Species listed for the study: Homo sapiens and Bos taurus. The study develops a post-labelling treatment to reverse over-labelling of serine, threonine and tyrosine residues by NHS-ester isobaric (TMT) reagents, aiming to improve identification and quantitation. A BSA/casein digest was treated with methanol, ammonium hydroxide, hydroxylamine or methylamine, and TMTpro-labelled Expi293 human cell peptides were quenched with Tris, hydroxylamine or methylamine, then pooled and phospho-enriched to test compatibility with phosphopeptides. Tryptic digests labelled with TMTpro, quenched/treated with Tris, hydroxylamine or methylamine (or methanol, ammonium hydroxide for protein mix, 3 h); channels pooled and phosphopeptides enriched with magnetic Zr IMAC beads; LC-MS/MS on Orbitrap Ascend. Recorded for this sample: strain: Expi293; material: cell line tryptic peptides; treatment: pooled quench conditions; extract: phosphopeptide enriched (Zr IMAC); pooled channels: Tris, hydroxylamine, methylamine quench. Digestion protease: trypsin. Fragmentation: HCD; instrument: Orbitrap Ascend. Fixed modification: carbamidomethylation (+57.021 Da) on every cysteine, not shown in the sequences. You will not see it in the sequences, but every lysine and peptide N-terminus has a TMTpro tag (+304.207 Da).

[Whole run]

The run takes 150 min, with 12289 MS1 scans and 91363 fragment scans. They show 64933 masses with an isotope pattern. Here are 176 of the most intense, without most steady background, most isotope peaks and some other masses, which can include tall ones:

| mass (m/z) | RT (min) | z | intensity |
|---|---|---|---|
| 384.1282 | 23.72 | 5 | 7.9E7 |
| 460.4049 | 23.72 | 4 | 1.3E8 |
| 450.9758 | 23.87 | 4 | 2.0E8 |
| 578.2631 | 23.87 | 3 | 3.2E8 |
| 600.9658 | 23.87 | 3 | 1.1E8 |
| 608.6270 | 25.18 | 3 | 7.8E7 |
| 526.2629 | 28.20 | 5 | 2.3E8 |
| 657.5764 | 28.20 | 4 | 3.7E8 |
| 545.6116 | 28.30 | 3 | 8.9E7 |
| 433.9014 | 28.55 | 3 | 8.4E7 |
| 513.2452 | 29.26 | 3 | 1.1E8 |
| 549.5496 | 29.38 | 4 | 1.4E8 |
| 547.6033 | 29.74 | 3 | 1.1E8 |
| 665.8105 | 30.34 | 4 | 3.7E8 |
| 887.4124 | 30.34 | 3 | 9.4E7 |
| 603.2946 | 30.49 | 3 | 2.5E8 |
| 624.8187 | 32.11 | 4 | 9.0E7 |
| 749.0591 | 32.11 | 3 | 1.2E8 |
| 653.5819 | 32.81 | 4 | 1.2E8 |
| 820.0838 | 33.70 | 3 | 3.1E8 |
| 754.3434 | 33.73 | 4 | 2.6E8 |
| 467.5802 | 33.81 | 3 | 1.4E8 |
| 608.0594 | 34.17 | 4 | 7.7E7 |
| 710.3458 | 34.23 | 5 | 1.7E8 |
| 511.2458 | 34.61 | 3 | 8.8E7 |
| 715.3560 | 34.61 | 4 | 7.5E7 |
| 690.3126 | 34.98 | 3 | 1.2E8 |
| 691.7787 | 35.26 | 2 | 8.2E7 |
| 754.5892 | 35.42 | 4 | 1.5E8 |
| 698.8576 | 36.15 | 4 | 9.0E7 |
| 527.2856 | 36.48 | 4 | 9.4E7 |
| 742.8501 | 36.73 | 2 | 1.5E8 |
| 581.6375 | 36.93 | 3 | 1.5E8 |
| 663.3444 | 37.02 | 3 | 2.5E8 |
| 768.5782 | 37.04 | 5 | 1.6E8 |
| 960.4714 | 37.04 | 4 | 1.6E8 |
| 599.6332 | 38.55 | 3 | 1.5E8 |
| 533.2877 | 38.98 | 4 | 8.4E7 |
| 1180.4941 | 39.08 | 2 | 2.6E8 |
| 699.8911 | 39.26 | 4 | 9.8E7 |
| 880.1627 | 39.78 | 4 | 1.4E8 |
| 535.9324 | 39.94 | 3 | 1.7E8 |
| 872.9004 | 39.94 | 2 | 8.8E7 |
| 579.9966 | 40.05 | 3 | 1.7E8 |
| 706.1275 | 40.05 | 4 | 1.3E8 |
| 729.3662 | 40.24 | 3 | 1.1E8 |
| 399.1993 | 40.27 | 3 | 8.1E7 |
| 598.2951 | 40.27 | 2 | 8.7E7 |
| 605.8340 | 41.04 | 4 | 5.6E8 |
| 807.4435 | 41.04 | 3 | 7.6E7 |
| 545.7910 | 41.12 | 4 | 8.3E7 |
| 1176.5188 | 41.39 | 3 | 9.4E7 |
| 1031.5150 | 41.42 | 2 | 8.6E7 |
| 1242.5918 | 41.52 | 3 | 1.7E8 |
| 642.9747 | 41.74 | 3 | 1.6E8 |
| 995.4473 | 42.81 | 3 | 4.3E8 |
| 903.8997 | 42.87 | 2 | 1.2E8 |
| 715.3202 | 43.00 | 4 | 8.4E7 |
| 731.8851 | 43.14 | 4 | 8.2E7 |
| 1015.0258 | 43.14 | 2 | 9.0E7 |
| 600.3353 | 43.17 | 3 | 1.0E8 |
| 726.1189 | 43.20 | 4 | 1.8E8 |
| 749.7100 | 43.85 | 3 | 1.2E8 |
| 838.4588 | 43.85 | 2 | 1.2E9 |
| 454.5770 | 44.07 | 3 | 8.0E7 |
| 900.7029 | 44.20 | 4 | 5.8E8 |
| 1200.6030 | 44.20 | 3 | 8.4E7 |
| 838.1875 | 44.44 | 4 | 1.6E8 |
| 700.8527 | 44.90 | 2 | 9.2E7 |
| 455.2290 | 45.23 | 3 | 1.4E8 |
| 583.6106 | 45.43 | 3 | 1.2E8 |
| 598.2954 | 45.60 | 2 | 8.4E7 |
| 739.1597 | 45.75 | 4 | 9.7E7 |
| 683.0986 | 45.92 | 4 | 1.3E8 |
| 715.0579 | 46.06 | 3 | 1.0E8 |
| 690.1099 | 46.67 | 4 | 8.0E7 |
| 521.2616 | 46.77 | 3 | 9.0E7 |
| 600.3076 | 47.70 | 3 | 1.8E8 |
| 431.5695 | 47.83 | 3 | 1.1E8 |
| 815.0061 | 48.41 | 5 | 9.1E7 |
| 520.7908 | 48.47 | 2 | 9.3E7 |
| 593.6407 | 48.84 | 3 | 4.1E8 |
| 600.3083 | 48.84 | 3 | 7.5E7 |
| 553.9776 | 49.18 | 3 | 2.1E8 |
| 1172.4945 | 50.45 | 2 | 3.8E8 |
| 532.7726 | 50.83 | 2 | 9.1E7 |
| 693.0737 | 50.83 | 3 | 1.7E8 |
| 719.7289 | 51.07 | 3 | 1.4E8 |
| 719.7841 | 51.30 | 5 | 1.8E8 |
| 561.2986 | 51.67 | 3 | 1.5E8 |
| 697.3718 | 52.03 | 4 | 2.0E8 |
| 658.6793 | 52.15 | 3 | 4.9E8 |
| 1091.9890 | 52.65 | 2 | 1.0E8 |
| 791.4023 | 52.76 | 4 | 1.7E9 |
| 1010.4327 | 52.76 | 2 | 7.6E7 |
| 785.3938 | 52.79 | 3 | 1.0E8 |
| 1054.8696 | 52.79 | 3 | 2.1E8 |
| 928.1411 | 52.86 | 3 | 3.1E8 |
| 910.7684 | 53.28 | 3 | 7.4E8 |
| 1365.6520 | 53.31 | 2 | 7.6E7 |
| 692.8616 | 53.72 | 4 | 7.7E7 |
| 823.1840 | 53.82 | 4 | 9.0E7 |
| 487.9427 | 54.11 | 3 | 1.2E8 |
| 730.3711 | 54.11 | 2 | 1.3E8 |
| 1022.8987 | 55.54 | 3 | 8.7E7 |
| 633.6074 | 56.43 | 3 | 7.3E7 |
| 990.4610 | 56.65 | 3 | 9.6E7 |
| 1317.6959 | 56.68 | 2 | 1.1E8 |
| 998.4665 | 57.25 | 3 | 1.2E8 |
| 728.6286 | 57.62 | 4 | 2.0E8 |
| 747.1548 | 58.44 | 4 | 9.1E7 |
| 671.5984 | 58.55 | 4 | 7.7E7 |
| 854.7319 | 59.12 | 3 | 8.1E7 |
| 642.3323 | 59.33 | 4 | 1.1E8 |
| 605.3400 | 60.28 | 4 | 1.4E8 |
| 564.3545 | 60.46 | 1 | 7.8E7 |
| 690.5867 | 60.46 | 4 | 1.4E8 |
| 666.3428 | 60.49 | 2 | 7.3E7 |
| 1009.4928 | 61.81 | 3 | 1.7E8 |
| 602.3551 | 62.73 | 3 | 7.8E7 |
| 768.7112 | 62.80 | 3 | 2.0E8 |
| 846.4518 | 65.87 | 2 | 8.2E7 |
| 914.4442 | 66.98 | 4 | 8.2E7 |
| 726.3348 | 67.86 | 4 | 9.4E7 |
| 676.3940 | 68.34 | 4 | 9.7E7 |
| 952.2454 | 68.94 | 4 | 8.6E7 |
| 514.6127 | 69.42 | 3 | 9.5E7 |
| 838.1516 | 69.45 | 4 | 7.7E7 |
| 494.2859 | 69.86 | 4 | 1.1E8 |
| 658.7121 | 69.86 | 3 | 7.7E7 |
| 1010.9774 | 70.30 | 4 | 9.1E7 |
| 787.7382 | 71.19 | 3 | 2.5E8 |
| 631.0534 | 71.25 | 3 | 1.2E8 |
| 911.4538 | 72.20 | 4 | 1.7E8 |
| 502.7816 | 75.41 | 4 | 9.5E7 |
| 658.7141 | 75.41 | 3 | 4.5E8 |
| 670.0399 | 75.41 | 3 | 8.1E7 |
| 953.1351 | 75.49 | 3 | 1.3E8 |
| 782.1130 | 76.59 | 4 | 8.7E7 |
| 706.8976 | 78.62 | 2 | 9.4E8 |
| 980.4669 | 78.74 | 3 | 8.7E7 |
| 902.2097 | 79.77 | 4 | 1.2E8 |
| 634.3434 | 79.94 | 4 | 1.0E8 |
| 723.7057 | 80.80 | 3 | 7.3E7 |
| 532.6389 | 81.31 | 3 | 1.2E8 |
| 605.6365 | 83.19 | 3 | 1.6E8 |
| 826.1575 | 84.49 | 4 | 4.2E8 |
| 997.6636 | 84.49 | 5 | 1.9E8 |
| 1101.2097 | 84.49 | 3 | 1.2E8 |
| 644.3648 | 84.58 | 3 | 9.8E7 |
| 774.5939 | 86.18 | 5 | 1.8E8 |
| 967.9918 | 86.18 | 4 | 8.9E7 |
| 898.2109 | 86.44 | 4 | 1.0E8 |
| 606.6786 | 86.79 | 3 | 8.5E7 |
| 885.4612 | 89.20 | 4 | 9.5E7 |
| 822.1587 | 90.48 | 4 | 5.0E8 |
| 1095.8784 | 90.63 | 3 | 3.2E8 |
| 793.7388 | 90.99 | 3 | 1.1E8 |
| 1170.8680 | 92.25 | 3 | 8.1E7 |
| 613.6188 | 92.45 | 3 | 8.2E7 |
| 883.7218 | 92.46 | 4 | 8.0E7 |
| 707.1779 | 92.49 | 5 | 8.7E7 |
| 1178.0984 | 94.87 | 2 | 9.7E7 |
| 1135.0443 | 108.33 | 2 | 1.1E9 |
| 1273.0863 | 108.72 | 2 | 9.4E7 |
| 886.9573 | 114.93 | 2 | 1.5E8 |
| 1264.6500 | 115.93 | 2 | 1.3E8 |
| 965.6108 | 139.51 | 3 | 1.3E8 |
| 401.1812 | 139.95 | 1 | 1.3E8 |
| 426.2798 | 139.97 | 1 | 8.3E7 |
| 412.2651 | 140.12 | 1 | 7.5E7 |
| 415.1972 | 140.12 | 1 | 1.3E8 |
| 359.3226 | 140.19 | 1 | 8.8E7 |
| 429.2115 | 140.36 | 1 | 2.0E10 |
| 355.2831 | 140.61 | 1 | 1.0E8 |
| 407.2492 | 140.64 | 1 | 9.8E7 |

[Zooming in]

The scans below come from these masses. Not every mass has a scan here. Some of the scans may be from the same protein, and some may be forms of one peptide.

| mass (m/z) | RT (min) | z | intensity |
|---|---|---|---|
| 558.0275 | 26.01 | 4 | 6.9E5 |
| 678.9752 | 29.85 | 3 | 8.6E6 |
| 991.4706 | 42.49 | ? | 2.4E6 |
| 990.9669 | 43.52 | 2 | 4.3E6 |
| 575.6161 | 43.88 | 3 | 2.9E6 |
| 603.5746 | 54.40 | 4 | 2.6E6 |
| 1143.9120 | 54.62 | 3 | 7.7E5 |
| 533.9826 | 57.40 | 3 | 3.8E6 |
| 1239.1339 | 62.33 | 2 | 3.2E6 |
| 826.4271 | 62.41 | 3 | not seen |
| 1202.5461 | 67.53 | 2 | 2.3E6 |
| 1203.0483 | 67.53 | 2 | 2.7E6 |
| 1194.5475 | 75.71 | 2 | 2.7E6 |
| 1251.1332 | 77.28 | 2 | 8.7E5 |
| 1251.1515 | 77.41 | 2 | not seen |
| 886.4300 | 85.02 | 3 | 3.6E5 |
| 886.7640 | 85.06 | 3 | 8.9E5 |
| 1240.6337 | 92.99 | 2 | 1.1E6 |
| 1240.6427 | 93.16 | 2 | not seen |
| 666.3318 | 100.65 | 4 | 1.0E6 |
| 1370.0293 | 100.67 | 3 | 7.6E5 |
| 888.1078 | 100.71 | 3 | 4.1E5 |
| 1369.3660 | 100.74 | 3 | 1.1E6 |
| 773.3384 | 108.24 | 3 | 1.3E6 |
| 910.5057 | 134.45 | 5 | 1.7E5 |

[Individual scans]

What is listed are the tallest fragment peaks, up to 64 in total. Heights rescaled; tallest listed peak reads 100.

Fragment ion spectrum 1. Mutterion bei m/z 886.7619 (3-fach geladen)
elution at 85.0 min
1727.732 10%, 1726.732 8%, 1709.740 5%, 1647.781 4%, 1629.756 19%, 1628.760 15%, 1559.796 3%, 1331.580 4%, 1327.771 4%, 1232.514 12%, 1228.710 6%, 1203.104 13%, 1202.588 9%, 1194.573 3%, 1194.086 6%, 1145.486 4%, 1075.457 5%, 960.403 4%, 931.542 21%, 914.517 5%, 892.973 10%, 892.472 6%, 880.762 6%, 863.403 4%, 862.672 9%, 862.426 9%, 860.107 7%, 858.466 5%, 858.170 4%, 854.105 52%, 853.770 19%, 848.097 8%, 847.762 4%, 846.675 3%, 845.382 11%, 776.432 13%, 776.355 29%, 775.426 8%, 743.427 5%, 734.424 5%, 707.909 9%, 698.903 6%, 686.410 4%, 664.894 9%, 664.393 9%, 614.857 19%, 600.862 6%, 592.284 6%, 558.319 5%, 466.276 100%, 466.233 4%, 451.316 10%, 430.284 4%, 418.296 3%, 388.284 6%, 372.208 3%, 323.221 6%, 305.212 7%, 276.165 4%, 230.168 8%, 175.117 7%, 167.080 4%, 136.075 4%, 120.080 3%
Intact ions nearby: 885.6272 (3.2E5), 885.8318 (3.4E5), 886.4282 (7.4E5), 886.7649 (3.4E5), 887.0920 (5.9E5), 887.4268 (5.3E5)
Interpreted peaks:
175.117,y1
276.165,y2
305.212,tag ion
418.296,b1
466.276,b5^2
558.319,b7^2
592.284,y5
614.857,b8^2
664.393,b9^2
664.894,b9^2 13C
686.410,b3-NH3
698.903,b10-H2O^2
707.909,b10^2
734.424,b11-H2O^2
743.427,b11^2
845.382,y8-H3PO4
853.770,precursor-H3PO4^3
854.105,precursor-H3PO4^3 13C
892.472,b14-H3PO4^2
892.973,b14-H3PO4^2 13C
914.517,b5-NH3
931.542,b5
960.403,y9-H3PO4
1145.486,y11-H3PO4
1228.710,b8
1232.514,y12-H3PO4
1327.771,b9
1331.580,y13-H3PO4
1628.760,y16-H3PO4
1629.756,y16-H3PO4 13C
1726.732,y16
1727.732,y16 13C
Candidates:
1. LRELDPSLVSANDS[Phospho]PSGMQTR picked at isotope +1: 98%

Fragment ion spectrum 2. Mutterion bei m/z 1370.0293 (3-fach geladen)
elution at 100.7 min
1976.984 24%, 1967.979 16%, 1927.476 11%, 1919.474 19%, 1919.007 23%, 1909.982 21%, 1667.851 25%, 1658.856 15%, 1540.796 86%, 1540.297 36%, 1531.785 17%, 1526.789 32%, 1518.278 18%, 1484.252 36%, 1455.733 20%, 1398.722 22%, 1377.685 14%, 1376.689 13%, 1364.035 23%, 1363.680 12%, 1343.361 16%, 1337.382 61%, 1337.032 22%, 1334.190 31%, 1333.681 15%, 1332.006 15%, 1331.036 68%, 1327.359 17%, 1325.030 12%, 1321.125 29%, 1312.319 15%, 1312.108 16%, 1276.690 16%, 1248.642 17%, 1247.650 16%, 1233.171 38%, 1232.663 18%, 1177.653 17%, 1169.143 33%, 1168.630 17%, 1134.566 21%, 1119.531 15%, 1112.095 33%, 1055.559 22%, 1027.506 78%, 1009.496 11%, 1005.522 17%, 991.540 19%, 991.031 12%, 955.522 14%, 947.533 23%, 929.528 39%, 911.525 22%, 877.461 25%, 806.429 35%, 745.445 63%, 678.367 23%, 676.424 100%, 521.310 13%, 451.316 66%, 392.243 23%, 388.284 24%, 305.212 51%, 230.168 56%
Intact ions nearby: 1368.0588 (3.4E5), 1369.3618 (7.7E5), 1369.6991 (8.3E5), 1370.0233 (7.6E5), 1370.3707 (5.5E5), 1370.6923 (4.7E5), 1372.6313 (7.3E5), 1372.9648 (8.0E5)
Interpreted peaks:
305.212,tag ion
392.243,b1
451.316,y1
676.424,y3
678.367,b4
745.445,y4-H3PO4
806.429,b5
877.461,b6
929.528,y6-H3PO4
955.522,b12^2
991.031,b13^2
991.540,b13^2 13C
1005.522,b7
1009.496,y6-H2O
1027.506,y6
1055.559,b14^2
1112.095,b15^2
1134.566,b8
1168.630,b16^2
1232.663,b17^2
1233.171,b17^2 13C
1247.650,b9
1333.681,b19^2
1334.190,b19^2 13C
1363.680,precursor-NH3^3
1376.689,b10
1377.685,b10 13C
1531.785,b23-NH3^2
1540.297,b23^2
1540.796,b23^2 13C
Candidates:
1. SSQAQAQELETKAELLQSDENGIPSS[Phospho]PQK picked at isotope +2: 95%

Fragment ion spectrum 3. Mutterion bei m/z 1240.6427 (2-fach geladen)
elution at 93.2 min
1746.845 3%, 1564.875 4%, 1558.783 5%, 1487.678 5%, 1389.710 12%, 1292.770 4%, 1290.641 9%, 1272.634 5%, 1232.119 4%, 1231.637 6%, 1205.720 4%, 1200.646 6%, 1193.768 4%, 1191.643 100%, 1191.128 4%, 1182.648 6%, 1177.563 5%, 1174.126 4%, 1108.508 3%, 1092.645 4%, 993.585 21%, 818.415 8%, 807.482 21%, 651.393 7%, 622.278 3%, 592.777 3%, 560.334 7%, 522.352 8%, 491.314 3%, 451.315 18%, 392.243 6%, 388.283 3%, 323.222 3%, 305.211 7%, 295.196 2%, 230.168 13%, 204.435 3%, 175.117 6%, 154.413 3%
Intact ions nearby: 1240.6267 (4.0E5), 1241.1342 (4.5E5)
Interpreted peaks:
305.211,tag ion
392.243,b1
451.315,y1
491.314,b2
522.352,y2
560.334,b3-H3PO4
651.393,y3
807.482,y5
818.415,b5-H3PO4
993.585,y7
1092.645,y8
1177.563,b9-H3PO4
1191.643,precursor-H3PO4^2
1205.720,y9
1231.637,precursor-H2O^2
1232.119,precursor-NH3^2
1290.641,b10-H3PO4
1292.770,y10
1389.710,b11-H3PO4
1487.678,b11
1564.875,y13
Candidates:
1. SVS[Phospho]EESANSLVSVGVEAK: 99%

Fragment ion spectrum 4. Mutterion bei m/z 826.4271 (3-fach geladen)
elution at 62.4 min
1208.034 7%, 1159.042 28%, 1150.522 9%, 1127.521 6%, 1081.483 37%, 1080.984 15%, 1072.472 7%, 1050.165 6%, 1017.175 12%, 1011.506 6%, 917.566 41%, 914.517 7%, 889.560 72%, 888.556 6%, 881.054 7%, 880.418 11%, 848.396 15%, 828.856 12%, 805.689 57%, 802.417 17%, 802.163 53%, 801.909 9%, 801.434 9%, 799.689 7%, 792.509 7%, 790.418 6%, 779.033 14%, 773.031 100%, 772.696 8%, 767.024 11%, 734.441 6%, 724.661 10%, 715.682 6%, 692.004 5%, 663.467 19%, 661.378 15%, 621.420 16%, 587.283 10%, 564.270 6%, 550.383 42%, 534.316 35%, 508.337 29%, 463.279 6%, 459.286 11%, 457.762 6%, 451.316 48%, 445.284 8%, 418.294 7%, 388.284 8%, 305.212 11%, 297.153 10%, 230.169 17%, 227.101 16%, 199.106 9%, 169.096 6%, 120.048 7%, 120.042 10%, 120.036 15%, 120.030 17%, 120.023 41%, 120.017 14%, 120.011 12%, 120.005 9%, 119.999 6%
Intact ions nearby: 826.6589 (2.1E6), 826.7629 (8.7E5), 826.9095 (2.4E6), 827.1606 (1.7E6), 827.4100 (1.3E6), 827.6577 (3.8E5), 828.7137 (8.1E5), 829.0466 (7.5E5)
Interpreted peaks:
305.212,tag ion
451.316,y1
459.286,y6^2
463.279,b2
508.337,y2
534.316,b3
621.420,y3
801.434,b6-H3PO4
914.517,b7-H3PO4
917.566,y6
1127.521,b8
Candidates:
1. SAAPS[Phospho]TLDSSSTAPAQLGK: 80%
2. SAAPST[Phospho]LDSSSTAPAQLGK: 15%
Localization is not certain.

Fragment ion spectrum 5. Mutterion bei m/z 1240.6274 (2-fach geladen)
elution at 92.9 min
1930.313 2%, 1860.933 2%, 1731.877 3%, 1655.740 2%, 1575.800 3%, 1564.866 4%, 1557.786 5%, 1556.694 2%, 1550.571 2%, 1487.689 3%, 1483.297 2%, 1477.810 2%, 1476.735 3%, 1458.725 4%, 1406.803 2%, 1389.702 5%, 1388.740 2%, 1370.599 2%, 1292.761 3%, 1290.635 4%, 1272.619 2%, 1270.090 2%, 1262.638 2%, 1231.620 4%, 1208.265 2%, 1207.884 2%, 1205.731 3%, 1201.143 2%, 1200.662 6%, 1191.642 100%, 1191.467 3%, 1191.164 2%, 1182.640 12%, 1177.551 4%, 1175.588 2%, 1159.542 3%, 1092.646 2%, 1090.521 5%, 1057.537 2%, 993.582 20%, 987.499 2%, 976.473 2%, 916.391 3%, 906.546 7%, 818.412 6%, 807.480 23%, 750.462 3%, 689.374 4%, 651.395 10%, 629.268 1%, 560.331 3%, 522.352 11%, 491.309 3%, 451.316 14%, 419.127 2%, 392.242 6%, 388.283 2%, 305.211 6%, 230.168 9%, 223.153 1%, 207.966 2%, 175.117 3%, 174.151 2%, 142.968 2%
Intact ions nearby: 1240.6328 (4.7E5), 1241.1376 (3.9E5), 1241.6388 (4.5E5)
The same precursor as scan 3 and at about the same time. Shared peaks include that scan's y2, y3, y5, y7, y8, y9, y10 and y13.
Interpreted peaks:
305.211,tag ion
392.242,b1
451.316,y1
491.309,b2
522.352,y2
560.331,b3-H3PO4
651.395,y3
689.374,b4-H3PO4
750.462,y4
807.480,y5
818.412,b5-H3PO4
906.546,y6
916.391,b5
976.473,b7-H3PO4
993.582,y7
1090.521,b8-H3PO4
1092.646,y8
1177.551,b9-H3PO4
1191.642,precursor-H3PO4^2
1205.731,y9
1231.620,precursor-H2O^2
1290.635,b10-H3PO4
1292.761,y10
1370.599,b10-H2O
1389.702,b11-H3PO4
1406.803,y11
1476.735,b12-H3PO4
1487.689,b11
1556.694,b12-H2O
1564.866,y13
1575.800,b13-H3PO4
1731.877,b15-H3PO4
1860.933,b16-H3PO4
Candidates:
1. SVS[Phospho]EESANSLVSVGVEAK: 99%

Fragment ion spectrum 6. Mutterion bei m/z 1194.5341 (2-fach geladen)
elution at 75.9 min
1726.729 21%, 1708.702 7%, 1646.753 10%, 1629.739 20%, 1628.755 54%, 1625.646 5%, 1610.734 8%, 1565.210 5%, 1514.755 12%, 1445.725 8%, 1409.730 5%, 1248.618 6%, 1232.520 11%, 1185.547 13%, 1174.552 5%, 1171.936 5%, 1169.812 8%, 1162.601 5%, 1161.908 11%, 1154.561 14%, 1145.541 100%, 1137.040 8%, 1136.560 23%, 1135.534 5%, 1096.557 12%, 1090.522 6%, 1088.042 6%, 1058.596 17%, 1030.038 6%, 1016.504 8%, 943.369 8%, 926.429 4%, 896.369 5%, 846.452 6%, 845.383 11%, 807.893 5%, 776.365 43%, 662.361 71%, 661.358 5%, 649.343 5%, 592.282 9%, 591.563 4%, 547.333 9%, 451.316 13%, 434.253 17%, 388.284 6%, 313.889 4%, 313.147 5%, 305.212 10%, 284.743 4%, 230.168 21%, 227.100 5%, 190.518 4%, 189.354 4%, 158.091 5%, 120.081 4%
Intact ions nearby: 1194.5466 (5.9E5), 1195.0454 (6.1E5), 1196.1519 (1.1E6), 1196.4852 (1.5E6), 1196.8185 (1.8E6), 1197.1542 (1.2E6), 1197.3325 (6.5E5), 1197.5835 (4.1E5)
Interpreted peaks:
158.091,y1-NH3
305.212,tag ion
434.253,b1
547.333,b2
592.282,y5
662.361,b3
776.365,y7
845.383,y8-H3PO4
846.452,b5
943.369,y8
1058.596,b7
1185.547,precursor-H2O^2
1232.520,y12-H3PO4
1445.725,b11
1514.755,b12-H3PO4
1628.755,y16-H3PO4
1726.729,y16
Candidates:
1. ELDPSLVSANDS[Phospho]PSGMQTR: 90%

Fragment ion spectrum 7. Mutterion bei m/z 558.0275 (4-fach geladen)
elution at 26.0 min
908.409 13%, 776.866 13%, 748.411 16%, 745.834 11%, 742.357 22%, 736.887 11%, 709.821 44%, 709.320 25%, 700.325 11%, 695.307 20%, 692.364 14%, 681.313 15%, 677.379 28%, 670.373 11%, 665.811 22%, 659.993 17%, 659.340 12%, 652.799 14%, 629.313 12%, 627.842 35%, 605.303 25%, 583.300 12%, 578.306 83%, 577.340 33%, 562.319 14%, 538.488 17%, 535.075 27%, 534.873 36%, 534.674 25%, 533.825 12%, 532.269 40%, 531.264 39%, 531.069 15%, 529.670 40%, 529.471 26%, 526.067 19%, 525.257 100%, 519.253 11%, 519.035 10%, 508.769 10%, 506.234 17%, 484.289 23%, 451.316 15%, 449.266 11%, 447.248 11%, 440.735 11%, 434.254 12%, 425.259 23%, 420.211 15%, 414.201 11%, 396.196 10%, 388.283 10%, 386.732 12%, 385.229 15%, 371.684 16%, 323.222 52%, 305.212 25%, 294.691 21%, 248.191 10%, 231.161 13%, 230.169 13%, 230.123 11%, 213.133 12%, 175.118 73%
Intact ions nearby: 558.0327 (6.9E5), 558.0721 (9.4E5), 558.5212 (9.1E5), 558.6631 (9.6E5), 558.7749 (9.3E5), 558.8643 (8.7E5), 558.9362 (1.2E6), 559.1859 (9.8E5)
Interpreted peaks:
294.691,y2^2
305.212,tag ion
386.732,y4^2
449.266,b2
451.316,y1
578.306,b3
627.842,y9-H3PO4^2
677.379,b4
692.364,y10-H3PO4^2
748.411,b5
776.866,y11^2
Candidates:
1. SGEVAEGEARS[Phospho]PSHK: 75%
2. SGEVAEGEARSPS[Phospho]HK: 25%
Localization is not certain.

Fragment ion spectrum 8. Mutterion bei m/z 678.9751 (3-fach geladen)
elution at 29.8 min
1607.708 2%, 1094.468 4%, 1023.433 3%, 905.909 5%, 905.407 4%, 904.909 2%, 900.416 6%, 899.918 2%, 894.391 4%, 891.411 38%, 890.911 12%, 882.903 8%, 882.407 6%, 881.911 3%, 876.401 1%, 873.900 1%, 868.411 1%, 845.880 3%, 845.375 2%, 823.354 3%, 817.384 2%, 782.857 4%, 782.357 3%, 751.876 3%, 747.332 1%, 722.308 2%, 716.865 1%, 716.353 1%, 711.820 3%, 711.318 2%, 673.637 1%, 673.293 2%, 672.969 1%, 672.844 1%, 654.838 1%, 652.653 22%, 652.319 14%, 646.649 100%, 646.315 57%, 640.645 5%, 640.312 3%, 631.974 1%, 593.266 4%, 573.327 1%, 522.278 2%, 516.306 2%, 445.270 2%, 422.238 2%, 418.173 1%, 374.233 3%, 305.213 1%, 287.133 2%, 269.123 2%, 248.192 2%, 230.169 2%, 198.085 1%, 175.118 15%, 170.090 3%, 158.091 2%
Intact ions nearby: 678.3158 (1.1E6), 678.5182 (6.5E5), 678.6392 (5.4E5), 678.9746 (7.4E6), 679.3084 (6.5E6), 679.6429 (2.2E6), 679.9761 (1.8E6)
Interpreted peaks:
158.091,y1-NH3
175.118,y1
269.123,int(GPGG)
305.213,tag ion
445.270,y4
516.306,b3-H3PO4
573.327,b4-H3PO4
646.315,precursor-H3PO4^3
646.649,precursor-H3PO4^3 13C
672.969,precursor-H2O^3
673.293,precursor-NH3^3
711.318,y15^2
711.820,y15^2 13C
881.911,b17-H3PO4^2
882.407,b7
905.407,y8-NH3
Candidates:
1. GT[Phospho]AGPGGSGSGS[Phospho]PRGRGR: 80%
2. GT[Phospho]AGPGGSGS[Phospho]GSPRGRGR: 5%
Localization is not certain.

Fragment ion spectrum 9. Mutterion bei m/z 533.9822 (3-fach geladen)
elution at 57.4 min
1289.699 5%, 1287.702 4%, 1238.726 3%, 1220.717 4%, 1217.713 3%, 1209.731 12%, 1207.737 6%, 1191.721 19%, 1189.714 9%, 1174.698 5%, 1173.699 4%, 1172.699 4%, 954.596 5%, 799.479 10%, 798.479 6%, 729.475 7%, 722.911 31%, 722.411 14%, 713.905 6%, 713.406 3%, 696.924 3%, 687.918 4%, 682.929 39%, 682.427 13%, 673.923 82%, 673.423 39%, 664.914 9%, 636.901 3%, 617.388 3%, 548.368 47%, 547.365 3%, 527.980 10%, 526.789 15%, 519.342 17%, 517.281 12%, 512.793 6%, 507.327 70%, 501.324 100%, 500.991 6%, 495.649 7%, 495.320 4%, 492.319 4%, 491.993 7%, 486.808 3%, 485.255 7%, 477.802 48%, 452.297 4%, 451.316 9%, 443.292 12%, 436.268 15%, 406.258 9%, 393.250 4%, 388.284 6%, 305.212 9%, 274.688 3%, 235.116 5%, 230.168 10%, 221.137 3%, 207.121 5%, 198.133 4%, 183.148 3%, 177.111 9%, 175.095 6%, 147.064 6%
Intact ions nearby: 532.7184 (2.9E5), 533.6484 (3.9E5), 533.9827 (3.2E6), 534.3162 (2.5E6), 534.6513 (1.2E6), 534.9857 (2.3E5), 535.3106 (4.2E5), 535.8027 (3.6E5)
Interpreted peaks:
274.688,y2^2
305.212,tag ion
406.258,b1
443.292,b5^2
451.316,y1
477.802,b6-H3PO4^2
492.319,y6-H3PO4^2
501.324,precursor-H3PO4^3
519.342,b2
526.789,b6^2
527.980,precursor-H2O^3
548.368,y2
617.388,y3-H3PO4
729.475,b4
954.596,b6-H3PO4
Candidates:
1. TLPIRS[Phospho]PK: 99%

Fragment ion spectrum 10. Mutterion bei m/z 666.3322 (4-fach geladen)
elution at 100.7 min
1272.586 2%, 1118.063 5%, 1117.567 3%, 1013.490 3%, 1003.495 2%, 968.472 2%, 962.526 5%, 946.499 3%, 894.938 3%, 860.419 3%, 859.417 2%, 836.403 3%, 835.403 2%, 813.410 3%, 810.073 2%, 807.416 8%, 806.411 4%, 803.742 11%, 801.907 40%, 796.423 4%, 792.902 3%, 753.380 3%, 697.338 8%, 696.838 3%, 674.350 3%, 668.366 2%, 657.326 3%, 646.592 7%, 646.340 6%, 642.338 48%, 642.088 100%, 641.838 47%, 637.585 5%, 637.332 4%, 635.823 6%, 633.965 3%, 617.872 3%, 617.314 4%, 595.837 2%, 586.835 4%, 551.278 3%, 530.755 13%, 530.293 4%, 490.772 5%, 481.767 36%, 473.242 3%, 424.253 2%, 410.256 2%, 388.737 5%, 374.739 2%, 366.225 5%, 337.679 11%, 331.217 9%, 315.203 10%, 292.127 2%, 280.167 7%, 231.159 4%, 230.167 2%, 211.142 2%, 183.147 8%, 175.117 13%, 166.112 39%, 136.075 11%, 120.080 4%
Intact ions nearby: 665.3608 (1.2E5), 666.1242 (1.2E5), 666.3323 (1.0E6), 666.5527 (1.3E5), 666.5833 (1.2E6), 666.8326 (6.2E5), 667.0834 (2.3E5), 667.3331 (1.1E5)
Interpreted peaks:
120.080,imm F
136.075,imm Y
166.112,y2^2
175.117,y1
183.147,int(PI-CO)
211.142,int(PI)
231.159,b1^2
280.167,y4^2
292.127,int(YQ)
315.203,b3-H3PO4^2
331.217,y2
337.679,y5^2
388.737,b4-H3PO4^2
424.253,b5-H3PO4^2
473.242,b5^2
481.767,b6-H3PO4^2
530.293,b7-H3PO4^2
530.755,b6^2
551.278,y10^2
586.835,b8-H3PO4^2
635.823,b8^2
641.838,precursor-H3PO4^4
642.088,precursor-H3PO4^4 13C
642.338,precursor-H3PO4^4 13C2
657.326,y5-NH3
668.366,b9-H3PO4^2
674.350,y5
696.838,y12^2
753.380,y13^2
792.902,y14-H2O^2
796.423,b12-H3PO4^2
801.907,y14^2
836.403,b12-H2O^2
859.417,y15^2
860.419,y7
894.938,y16^2
962.526,b6-H3PO4
968.472,y17^2
1013.490,y9-NH3
1117.567,b18-H3PO4^2
1118.063,b18-H3PO4^2 13C
Candidates:
1. RVS[Phospho]FADPIYQAGLADDIDRR: 99%

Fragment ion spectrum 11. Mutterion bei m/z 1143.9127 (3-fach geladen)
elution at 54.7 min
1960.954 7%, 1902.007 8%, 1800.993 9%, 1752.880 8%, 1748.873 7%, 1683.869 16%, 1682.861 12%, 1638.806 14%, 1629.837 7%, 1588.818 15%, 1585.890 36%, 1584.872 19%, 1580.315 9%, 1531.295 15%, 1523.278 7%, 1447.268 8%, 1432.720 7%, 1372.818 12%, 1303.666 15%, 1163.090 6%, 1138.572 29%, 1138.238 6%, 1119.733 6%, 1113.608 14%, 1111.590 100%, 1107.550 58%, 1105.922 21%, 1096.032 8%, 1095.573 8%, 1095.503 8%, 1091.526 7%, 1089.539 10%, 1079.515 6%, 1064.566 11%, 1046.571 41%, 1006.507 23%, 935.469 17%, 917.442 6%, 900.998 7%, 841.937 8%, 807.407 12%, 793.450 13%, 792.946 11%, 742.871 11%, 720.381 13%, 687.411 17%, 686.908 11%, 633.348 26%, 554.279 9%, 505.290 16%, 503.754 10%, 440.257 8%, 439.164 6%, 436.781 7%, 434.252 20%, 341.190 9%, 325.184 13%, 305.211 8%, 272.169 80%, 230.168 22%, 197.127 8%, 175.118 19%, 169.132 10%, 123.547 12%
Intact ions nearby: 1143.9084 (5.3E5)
Interpreted peaks:
169.132,int(PV-CO)
175.118,y1
197.127,int(PV)
272.169,y2
305.211,tag ion
325.184,int(PVQ)
341.190,y3-H3PO4
434.252,b1
436.781,y5-H3PO4^2
439.164,y3
440.257,y4-H3PO4
505.290,b2
633.348,b3
686.908,y10-H3PO4^2
687.411,y10-H3PO4^2 13C
720.381,b4
792.946,y12-H3PO4^2
793.450,y12-H3PO4^2 13C
807.407,b5
841.937,y12^2
935.469,b6
1006.507,b7
1064.566,y17-H3PO4^2
1089.539,b8-H2O
1107.550,b8
1138.238,precursor-NH3^3
1303.666,b10
1372.818,y10-H3PO4
1584.872,y12-H3PO4
1682.861,y12
1683.869,y12 13C
Candidates:
1. EAQSSQATPVQTSQPDSSNIVKVS[Phospho]PR: 99%

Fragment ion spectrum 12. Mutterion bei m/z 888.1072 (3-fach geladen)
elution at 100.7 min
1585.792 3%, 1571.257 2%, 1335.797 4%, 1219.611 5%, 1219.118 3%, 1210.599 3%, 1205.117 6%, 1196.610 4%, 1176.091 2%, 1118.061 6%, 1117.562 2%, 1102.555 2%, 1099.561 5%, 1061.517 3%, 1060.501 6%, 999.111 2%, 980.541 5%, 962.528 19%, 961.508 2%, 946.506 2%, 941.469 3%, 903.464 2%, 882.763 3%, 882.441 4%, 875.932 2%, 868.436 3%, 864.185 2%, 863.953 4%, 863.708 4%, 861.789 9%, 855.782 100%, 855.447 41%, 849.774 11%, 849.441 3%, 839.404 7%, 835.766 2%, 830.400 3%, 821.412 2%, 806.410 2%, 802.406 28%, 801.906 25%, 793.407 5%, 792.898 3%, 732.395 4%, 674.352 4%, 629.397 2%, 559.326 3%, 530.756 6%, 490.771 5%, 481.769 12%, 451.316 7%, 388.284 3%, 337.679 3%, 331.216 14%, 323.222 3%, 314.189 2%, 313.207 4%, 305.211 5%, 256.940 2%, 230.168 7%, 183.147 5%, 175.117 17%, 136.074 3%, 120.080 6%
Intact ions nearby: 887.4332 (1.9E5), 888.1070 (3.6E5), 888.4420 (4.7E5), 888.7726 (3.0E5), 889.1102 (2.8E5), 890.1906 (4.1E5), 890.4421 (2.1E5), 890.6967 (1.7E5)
The same neutral mass as scan 10, in a different charge state and at about the same time. Recurring here: scan 10's b6^2, y1, y2, y5, y5^2 and y14^2.
Interpreted peaks:
120.080,imm F
136.074,imm Y
175.117,y1
305.211,tag ion
313.207,y2-H2O
314.189,y2-NH3
331.216,y2
337.679,y5^2
481.769,b6-H3PO4^2
530.756,b6^2
559.326,y4
629.397,b3-H3PO4
674.352,y5
732.395,b10-H3PO4^2
792.898,y14-H2O^2
801.906,y14^2
802.406,y14^2 13C
855.447,precursor-H3PO4^3
855.782,precursor-H3PO4^3 13C
962.528,b6-H3PO4
1060.501,b6
1117.562,b18-H3PO4^2
1118.061,b18-H3PO4^2 13C
1585.792,y14-NH3
Candidates:
1. RVS[Phospho]FADPIYQAGLADDIDRR: 90%

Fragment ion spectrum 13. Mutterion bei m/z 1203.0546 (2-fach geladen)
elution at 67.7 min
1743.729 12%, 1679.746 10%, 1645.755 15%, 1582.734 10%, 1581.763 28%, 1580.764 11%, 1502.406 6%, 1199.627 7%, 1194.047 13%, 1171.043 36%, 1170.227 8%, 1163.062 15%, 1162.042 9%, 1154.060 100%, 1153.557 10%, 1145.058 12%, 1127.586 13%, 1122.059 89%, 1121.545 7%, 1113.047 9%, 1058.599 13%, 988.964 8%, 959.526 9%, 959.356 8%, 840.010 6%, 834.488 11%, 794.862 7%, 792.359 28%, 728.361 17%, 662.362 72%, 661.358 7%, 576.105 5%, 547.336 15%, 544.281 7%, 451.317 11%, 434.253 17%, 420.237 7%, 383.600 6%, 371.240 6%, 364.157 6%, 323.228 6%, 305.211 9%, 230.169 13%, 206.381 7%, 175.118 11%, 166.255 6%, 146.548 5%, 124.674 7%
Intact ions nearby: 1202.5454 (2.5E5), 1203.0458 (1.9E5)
Interpreted peaks:
175.118,y1
305.211,tag ion
434.253,b1
544.281,y5-CH4SO
547.336,b2
662.362,b3
728.361,y7-CH4SO
792.359,y7
959.356,y8
959.526,b6
1058.599,b7
1153.557,precursor-H3PO4^2
1154.060,precursor-H3PO4^2 13C
Candidates:
1. ELDPSLVSANDS[Phospho]PSGM[Oxidation]QTR picked at isotope +1: 65%
2. ELDPSLVSAN[Deamidated]DS[Phospho]PSGM[Oxidation]QTR: 20%
Deamidation and a 13C precursor both add about 1 Da.

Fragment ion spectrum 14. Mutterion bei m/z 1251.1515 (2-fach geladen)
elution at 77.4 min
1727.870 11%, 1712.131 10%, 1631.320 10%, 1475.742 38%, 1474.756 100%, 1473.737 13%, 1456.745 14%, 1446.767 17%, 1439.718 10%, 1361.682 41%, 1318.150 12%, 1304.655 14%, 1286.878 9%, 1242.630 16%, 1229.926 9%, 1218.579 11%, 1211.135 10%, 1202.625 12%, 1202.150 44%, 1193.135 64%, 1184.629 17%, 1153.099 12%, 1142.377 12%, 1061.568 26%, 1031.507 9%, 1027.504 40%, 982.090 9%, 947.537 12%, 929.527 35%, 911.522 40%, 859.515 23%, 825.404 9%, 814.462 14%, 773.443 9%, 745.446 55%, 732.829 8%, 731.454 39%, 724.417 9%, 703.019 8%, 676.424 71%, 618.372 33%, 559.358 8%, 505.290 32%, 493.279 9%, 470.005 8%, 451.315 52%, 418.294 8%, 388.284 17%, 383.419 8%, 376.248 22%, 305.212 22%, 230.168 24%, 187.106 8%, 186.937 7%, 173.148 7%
Interpreted peaks:
305.212,tag ion
376.248,b1
451.315,y1
505.290,b2
618.372,b3
676.424,y3
731.454,b4
745.446,y4-H3PO4
825.404,y4-H2O
859.515,b5
1027.504,y6
1061.568,b7
1202.150,precursor-H3PO4^2
1304.655,b9
1361.682,b10
1446.767,a11
1456.745,b11-H2O
1474.756,b11
1727.870,b14-H3PO4
Candidates:
1. AELLQSDENGIPSS[Phospho]PQK: 90%

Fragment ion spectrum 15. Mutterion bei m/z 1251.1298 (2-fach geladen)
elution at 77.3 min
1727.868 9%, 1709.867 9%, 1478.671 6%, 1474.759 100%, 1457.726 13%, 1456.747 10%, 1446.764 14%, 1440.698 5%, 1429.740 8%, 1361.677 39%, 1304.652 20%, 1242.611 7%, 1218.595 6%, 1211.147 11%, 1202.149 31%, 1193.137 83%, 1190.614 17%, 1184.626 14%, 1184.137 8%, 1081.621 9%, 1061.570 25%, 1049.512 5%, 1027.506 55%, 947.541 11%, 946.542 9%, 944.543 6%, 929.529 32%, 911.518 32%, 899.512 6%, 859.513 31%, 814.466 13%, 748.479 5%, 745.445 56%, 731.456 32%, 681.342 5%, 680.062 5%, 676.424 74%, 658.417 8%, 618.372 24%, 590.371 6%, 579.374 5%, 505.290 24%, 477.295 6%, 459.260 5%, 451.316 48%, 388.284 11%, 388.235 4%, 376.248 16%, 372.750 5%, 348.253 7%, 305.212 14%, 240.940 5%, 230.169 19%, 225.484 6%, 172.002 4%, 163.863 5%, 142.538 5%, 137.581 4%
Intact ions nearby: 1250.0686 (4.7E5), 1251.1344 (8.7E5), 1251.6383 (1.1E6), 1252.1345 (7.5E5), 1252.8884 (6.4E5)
The same precursor as scan 14 and at about the same time. Recurring here: scan 14's b5, b7, b9, b10, b11, y1, y3 and y6.
Interpreted peaks:
305.212,tag ion
348.253,a1
376.248,b1
451.316,y1
477.295,a2
505.290,b2
579.374,y2
618.372,b3
658.417,y3-H2O
676.424,y3
731.456,b4
745.445,y4-H3PO4
859.513,b5
946.542,b6
947.541,b6 13C
1027.506,y6
1061.570,b7
1190.614,b8
1202.149,precursor-H3PO4^2
1242.611,precursor-NH3^2
1304.652,b9
1361.677,b10
1440.698,y10
1446.764,a11
1456.747,b11-H2O
1457.726,b11-NH3
1474.759,b11
1727.868,b14-H3PO4
Candidates:
1. AELLQSDENGIPSS[Phospho]PQK: 98%

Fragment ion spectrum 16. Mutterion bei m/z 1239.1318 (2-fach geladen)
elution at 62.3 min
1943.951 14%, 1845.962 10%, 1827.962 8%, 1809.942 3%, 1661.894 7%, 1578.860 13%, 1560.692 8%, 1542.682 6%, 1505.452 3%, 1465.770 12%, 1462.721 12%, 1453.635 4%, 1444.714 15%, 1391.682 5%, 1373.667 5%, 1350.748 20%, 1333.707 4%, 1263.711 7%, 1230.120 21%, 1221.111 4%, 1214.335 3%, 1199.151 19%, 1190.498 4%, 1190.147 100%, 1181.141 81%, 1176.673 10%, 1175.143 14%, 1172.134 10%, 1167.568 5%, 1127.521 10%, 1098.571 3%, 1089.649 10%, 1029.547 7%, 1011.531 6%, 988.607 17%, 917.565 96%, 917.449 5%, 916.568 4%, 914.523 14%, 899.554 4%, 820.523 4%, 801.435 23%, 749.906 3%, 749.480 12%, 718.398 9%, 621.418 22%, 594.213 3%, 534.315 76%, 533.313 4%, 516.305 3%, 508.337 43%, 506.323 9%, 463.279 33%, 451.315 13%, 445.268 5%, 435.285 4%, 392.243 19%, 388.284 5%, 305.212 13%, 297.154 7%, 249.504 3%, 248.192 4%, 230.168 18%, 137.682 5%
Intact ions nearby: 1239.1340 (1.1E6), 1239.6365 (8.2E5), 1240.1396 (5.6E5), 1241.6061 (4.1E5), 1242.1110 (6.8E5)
Interpreted peaks:
297.154,int(PAQ)
305.212,tag ion
392.243,b1
435.285,a2
445.268,b2-H2O
451.315,y1
463.279,b2
506.323,a3
508.337,y2
516.305,b3-H2O
534.315,b3
594.213,int(PST[Phospho]LD)
621.418,y3
718.398,b5
749.480,y4
801.435,b6-H3PO4
820.523,y5
914.523,b7-H3PO4
917.565,y6
988.607,y7
1029.547,b8-H3PO4
1089.649,y8
1127.521,b8
1176.673,y9
1190.147,precursor-H3PO4^2
1230.120,precursor-H2O^2
1263.711,y10
1333.707,y11-NH3
1350.748,y11
1391.682,b12-H3PO4
1462.721,b13-H3PO4
1465.770,y12
1542.682,b13-H2O
1560.692,b13
1578.860,y13
1661.894,y14-H3PO4
1845.962,y16-H3PO4
1943.951,y16
Candidates:
1. SAAPST[Phospho]LDSSSTAPAQLGK: 98%

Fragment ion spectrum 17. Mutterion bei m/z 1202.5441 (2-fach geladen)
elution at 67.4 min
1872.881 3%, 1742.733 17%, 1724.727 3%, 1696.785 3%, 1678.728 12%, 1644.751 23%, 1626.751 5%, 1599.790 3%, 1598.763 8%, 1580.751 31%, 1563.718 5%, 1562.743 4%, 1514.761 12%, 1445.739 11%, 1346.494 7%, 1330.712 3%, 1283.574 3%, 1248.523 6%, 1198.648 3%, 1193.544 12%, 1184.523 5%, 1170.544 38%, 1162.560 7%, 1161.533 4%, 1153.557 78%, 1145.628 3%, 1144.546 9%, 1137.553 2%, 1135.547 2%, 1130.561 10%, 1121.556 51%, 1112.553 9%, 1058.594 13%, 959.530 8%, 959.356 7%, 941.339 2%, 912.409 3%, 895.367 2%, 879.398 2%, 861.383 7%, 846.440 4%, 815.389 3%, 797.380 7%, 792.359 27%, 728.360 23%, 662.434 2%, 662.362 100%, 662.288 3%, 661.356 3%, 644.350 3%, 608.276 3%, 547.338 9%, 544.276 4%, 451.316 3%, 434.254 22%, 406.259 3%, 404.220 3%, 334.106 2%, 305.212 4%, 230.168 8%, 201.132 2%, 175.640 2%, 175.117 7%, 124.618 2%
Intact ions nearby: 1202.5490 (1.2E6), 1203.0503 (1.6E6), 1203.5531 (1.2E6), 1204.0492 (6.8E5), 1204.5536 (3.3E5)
Relative to scan 6, the neutral mass is about 16.02 Da heavier. Shared peaks include that scan's b1, b2, b3, b5, b7 and b11. Shifted by that mass: that scan's y16 to 1742.733.
Interpreted peaks:
175.117,y1
305.212,tag ion
404.220,y3
406.259,a1
434.254,b1
544.276,y5-CH4SO
547.338,b2
608.276,y5
644.350,b3-H2O
662.362,b3
728.360,y7-CH4SO
792.359,y7
846.440,b5
861.383,y8-H3PO4
941.339,y8-H2O
959.356,y8
959.530,b6
1058.594,b7
1145.628,b8
1153.557,precursor-H3PO4^2
1170.544,precursor-CH4SO^2
1193.544,precursor-H2O^2
1198.648,b9-H2O
1248.523,y12-H3PO4
1330.712,b10
1346.494,y12
1445.739,b11
1514.761,b12-H3PO4
1644.751,y16-H3PO4
1678.728,y16-CH4SO
1724.727,y16-H2O
1742.733,y16
Candidates:
1. ELDPSLVSANDS[Phospho]PSGM[Oxidation]QTR: 99%

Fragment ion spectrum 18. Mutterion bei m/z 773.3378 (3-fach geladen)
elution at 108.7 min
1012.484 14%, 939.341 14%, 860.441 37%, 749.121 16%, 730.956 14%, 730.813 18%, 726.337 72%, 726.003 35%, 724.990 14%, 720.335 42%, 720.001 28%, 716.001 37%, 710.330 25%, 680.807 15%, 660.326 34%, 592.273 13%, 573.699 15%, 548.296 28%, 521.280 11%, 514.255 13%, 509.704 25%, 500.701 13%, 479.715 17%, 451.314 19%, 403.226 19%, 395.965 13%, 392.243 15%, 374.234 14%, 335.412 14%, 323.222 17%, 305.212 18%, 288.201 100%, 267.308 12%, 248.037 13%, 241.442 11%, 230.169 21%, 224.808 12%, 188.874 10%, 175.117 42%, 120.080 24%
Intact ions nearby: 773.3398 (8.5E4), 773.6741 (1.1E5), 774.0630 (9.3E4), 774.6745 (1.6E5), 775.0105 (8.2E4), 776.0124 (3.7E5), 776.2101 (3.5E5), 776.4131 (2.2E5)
Interpreted peaks: no ion series assigned
Candidates: not identified

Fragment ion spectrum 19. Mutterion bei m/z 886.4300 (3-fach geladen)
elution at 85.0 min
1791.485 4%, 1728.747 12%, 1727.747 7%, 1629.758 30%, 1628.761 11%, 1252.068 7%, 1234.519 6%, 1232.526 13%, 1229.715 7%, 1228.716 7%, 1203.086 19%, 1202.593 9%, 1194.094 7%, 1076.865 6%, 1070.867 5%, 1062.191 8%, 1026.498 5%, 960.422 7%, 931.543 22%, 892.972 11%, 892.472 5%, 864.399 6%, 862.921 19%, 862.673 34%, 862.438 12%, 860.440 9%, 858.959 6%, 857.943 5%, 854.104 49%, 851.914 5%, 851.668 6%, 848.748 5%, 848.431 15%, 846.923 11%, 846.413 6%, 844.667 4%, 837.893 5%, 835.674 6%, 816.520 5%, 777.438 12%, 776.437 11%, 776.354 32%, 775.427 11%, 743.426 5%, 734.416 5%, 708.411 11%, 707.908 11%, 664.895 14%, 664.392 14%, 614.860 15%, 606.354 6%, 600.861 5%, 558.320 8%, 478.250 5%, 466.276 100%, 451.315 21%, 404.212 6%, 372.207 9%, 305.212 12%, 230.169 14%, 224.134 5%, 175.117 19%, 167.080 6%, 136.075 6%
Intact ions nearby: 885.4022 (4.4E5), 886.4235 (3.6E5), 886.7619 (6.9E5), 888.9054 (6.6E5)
Interpreted peaks:
175.117,y1
305.212,tag ion
466.276,b5^2
558.320,b7^2
614.860,b8^2
664.392,b9^2
664.895,b9^2 13C
707.908,b10^2
708.411,b10^2 13C
734.416,b11-H2O^2
743.426,b11^2
816.520,b4
892.472,b14-H3PO4^2
892.972,b14-H3PO4^2 13C
931.543,b5
1228.716,b8
1229.715,b8 13C
1232.526,y12-H3PO4
1628.761,y16-H3PO4
Candidates:
1. LRELDPSLVSANDS[Phospho]PSGMQTR: 99%

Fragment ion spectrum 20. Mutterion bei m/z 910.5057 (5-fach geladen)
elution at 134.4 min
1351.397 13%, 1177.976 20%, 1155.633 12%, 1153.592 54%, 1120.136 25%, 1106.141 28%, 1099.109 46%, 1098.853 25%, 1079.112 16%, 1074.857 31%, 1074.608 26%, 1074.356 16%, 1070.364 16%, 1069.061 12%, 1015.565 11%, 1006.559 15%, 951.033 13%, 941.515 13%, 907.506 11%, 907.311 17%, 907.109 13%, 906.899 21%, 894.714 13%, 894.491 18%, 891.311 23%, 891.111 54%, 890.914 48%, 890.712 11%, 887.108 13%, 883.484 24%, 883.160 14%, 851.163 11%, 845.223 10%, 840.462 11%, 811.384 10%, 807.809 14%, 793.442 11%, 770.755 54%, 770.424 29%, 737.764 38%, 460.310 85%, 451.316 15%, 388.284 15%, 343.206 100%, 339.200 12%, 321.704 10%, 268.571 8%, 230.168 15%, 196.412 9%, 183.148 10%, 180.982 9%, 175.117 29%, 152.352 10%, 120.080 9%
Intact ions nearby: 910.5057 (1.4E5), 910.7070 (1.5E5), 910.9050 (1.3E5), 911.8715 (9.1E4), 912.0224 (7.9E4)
Interpreted peaks:
120.080,imm F
175.117,y1
339.200,int(QPL)
343.206,y3
460.310,b3-H3PO4^2
770.424,b12^3
770.755,b12^3 13C
793.442,y11^2
840.462,b14^3
883.160,b15^3
890.712,precursor-H3PO4^5
890.914,precursor-H3PO4^5 13C
891.111,precursor-H3PO4^5 13C2
891.311,precursor-H3PO4^5 13C3
894.491,y13^2
906.899,precursor-NH3^5
941.515,y8
951.033,y14^2
1006.559,y15-NH3^2
1106.141,b12-H3PO4^2
1120.136,y17^2
1153.592,y10
Candidates:
1. KLS[Phospho]PTKEAFGEQPLQLTTKPDLLAWDPAR picked at isotope +1: 85%

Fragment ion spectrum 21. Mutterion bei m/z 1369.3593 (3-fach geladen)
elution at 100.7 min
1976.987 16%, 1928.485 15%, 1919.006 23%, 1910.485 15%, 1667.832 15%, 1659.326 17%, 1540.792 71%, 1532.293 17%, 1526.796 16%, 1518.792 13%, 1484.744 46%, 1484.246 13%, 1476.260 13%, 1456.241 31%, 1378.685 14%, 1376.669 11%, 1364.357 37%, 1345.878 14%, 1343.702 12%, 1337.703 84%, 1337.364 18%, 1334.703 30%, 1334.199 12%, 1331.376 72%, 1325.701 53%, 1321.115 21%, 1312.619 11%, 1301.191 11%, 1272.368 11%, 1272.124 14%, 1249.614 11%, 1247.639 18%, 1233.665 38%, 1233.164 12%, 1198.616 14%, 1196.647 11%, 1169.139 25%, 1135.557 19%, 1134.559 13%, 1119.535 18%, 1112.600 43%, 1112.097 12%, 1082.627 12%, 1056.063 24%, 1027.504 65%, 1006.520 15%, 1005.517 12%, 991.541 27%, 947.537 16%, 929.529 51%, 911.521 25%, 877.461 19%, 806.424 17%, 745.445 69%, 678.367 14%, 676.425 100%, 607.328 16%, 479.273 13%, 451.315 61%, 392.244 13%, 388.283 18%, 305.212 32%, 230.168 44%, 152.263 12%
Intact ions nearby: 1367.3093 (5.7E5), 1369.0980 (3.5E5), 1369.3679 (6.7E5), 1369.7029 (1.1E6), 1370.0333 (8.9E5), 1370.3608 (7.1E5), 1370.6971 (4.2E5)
Relative to scan 14, the neutral mass is about 1604.77 Da heavier. Shared peaks include that scan's y1, y3 and y6.
Interpreted peaks:
305.212,tag ion
392.244,b1
451.315,y1
479.273,b2
607.328,b3
676.425,y3
678.367,b4
745.445,y4-H3PO4
806.424,b5
877.461,b6
929.529,y6-H3PO4
1005.517,b7
1006.520,b7 13C
1027.504,y6
1112.097,b15^2
1134.559,b8
1247.639,b9
Candidates:
1. SSQAQAQELETKAELLQSDENGIPSS[Phospho]PQK: 98%

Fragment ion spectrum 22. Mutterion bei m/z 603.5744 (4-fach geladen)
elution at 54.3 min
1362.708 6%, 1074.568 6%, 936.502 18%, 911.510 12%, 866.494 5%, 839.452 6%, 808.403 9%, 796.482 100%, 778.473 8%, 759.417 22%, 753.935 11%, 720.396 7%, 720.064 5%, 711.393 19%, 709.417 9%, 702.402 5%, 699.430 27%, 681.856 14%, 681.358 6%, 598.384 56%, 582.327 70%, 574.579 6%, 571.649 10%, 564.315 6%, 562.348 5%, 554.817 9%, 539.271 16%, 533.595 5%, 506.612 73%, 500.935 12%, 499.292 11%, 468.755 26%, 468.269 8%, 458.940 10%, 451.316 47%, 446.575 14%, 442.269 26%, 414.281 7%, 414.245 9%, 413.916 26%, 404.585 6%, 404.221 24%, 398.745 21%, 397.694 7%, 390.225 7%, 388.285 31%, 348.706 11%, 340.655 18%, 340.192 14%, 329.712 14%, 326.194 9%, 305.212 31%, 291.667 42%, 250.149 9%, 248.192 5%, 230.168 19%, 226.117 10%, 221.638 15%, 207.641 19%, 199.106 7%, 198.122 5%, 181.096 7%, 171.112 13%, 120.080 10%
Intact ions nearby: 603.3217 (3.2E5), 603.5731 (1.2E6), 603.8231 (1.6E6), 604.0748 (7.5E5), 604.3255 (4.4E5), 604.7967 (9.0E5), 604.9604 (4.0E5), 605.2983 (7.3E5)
Interpreted peaks:
120.080,imm F
171.112,int(PT-CO)
181.096,int(PT-H2O)
198.122,int(PQ-CO)
199.106,int(PT)
221.638,b1^2
226.117,int(PQ)
250.149,b2^2
291.667,b3-H3PO4^2
305.212,tag ion
340.192,b4-H3PO4^2
340.655,b3^2
398.745,y4^2
404.221,b5-H3PO4^2
442.269,b1
446.575,b6^3
451.316,y1
499.292,b2
539.271,b8^3
582.327,b3-H3PO4
598.384,y2
699.430,y3
711.393,int(KYD)
753.935,y7^2
759.417,b8-H3PO4^2
778.473,y4-H2O
796.482,y4
808.403,b8^2
839.452,int(QKYD)
866.494,y9^2
911.510,y5
936.502,int(PQKYD)
1074.568,y6
Candidates:
1. HGT[Phospho]PQKYDPTFK: 99%

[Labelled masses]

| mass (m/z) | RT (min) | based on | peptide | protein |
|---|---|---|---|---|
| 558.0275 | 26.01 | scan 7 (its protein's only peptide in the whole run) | SGEVAEGEARS[Phospho]PSHK (site uncertain) | CBX4 (rests on one peptide) |
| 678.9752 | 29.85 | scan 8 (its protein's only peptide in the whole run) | GT[Phospho]AGPGGSGSGS[Phospho]PRGRGR (site uncertain) | IRX2-DT (rests on one peptide) |
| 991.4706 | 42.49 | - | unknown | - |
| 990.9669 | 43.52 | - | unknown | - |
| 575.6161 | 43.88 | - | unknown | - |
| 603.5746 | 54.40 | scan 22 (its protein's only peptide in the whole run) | HGT[Phospho]PQKYDPTFK | SLC44A2 (rests on one peptide) |
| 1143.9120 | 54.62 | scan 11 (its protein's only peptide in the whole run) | EAQSSQATPVQTSQPDSSNIVKVS[Phospho]PR | XRN1 (rests on one peptide) |
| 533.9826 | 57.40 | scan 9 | TLPIRS[Phospho]PK | RIF1 |
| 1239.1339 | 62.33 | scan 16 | SAAPST[Phospho]LDSSSTAPAQLGK | SRPRB |
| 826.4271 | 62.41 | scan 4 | SAAPS[Phospho]TLDSSSTAPAQLGK (site uncertain) | SRPRB |
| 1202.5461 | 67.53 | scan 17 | ELDPSLVSANDS[Phospho]PSGM[Oxidation]QTR | RIF1 |
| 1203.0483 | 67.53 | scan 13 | ELDPSLVSANDS[Phospho]PSGM[Oxidation]QTR picked at isotope +1 (uncertain) | RIF1 |
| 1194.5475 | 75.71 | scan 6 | ELDPSLVSANDS[Phospho]PSGMQTR | RIF1 |
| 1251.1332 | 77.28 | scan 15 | AELLQSDENGIPSS[Phospho]PQK | SLC29A2 |
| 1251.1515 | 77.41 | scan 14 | AELLQSDENGIPSS[Phospho]PQK | SLC29A2 |
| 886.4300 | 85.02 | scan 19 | LRELDPSLVSANDS[Phospho]PSGMQTR | RIF1 |
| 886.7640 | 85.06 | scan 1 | LRELDPSLVSANDS[Phospho]PSGMQTR picked at isotope +1 | RIF1 |
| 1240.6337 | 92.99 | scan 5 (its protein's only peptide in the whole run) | SVS[Phospho]EESANSLVSVGVEAK | KMT2C (rests on one peptide) |
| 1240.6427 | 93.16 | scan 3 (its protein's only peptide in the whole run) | SVS[Phospho]EESANSLVSVGVEAK | KMT2C (rests on one peptide) |
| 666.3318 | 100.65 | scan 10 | RVS[Phospho]FADPIYQAGLADDIDRR | RIF1 |
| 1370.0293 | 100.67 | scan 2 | SSQAQAQELETKAELLQSDENGIPSS[Phospho]PQK picked at isotope +2 | SLC29A2 |
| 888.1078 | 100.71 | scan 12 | RVS[Phospho]FADPIYQAGLADDIDRR | RIF1 |
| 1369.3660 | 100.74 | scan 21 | SSQAQAQELETKAELLQSDENGIPSS[Phospho]PQK | SLC29A2 |
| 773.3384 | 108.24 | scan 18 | unknown | - |
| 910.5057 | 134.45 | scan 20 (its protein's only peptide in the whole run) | KLS[Phospho]PTKEAFGEQPLQLTTKPDLLAWDPAR picked at isotope +1 | CBX4 (rests on one peptide) |

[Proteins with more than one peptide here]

- Scans 1, 6, 9, 10, 12, 13, 17 and 19: 4 peptides of Telomere-associated protein RIF1 (RIF1, Q5UIP0). These scans cover residues 2148-2168, 2203-2222 and 2343-2350 of its 2472 residues.
- Scans 2, 14, 15 and 21: 2 peptides of Equilibrative nucleoside transporter 2 (SLC29A2, Q14542). These scans cover residues 227-255 of its 456 residues.
- Scans 7 and 20: 2 peptides of E3 SUMO-protein ligase CBX4 (CBX4, O00257). These scans cover residues 281-295 and 347-375 of its 560 residues.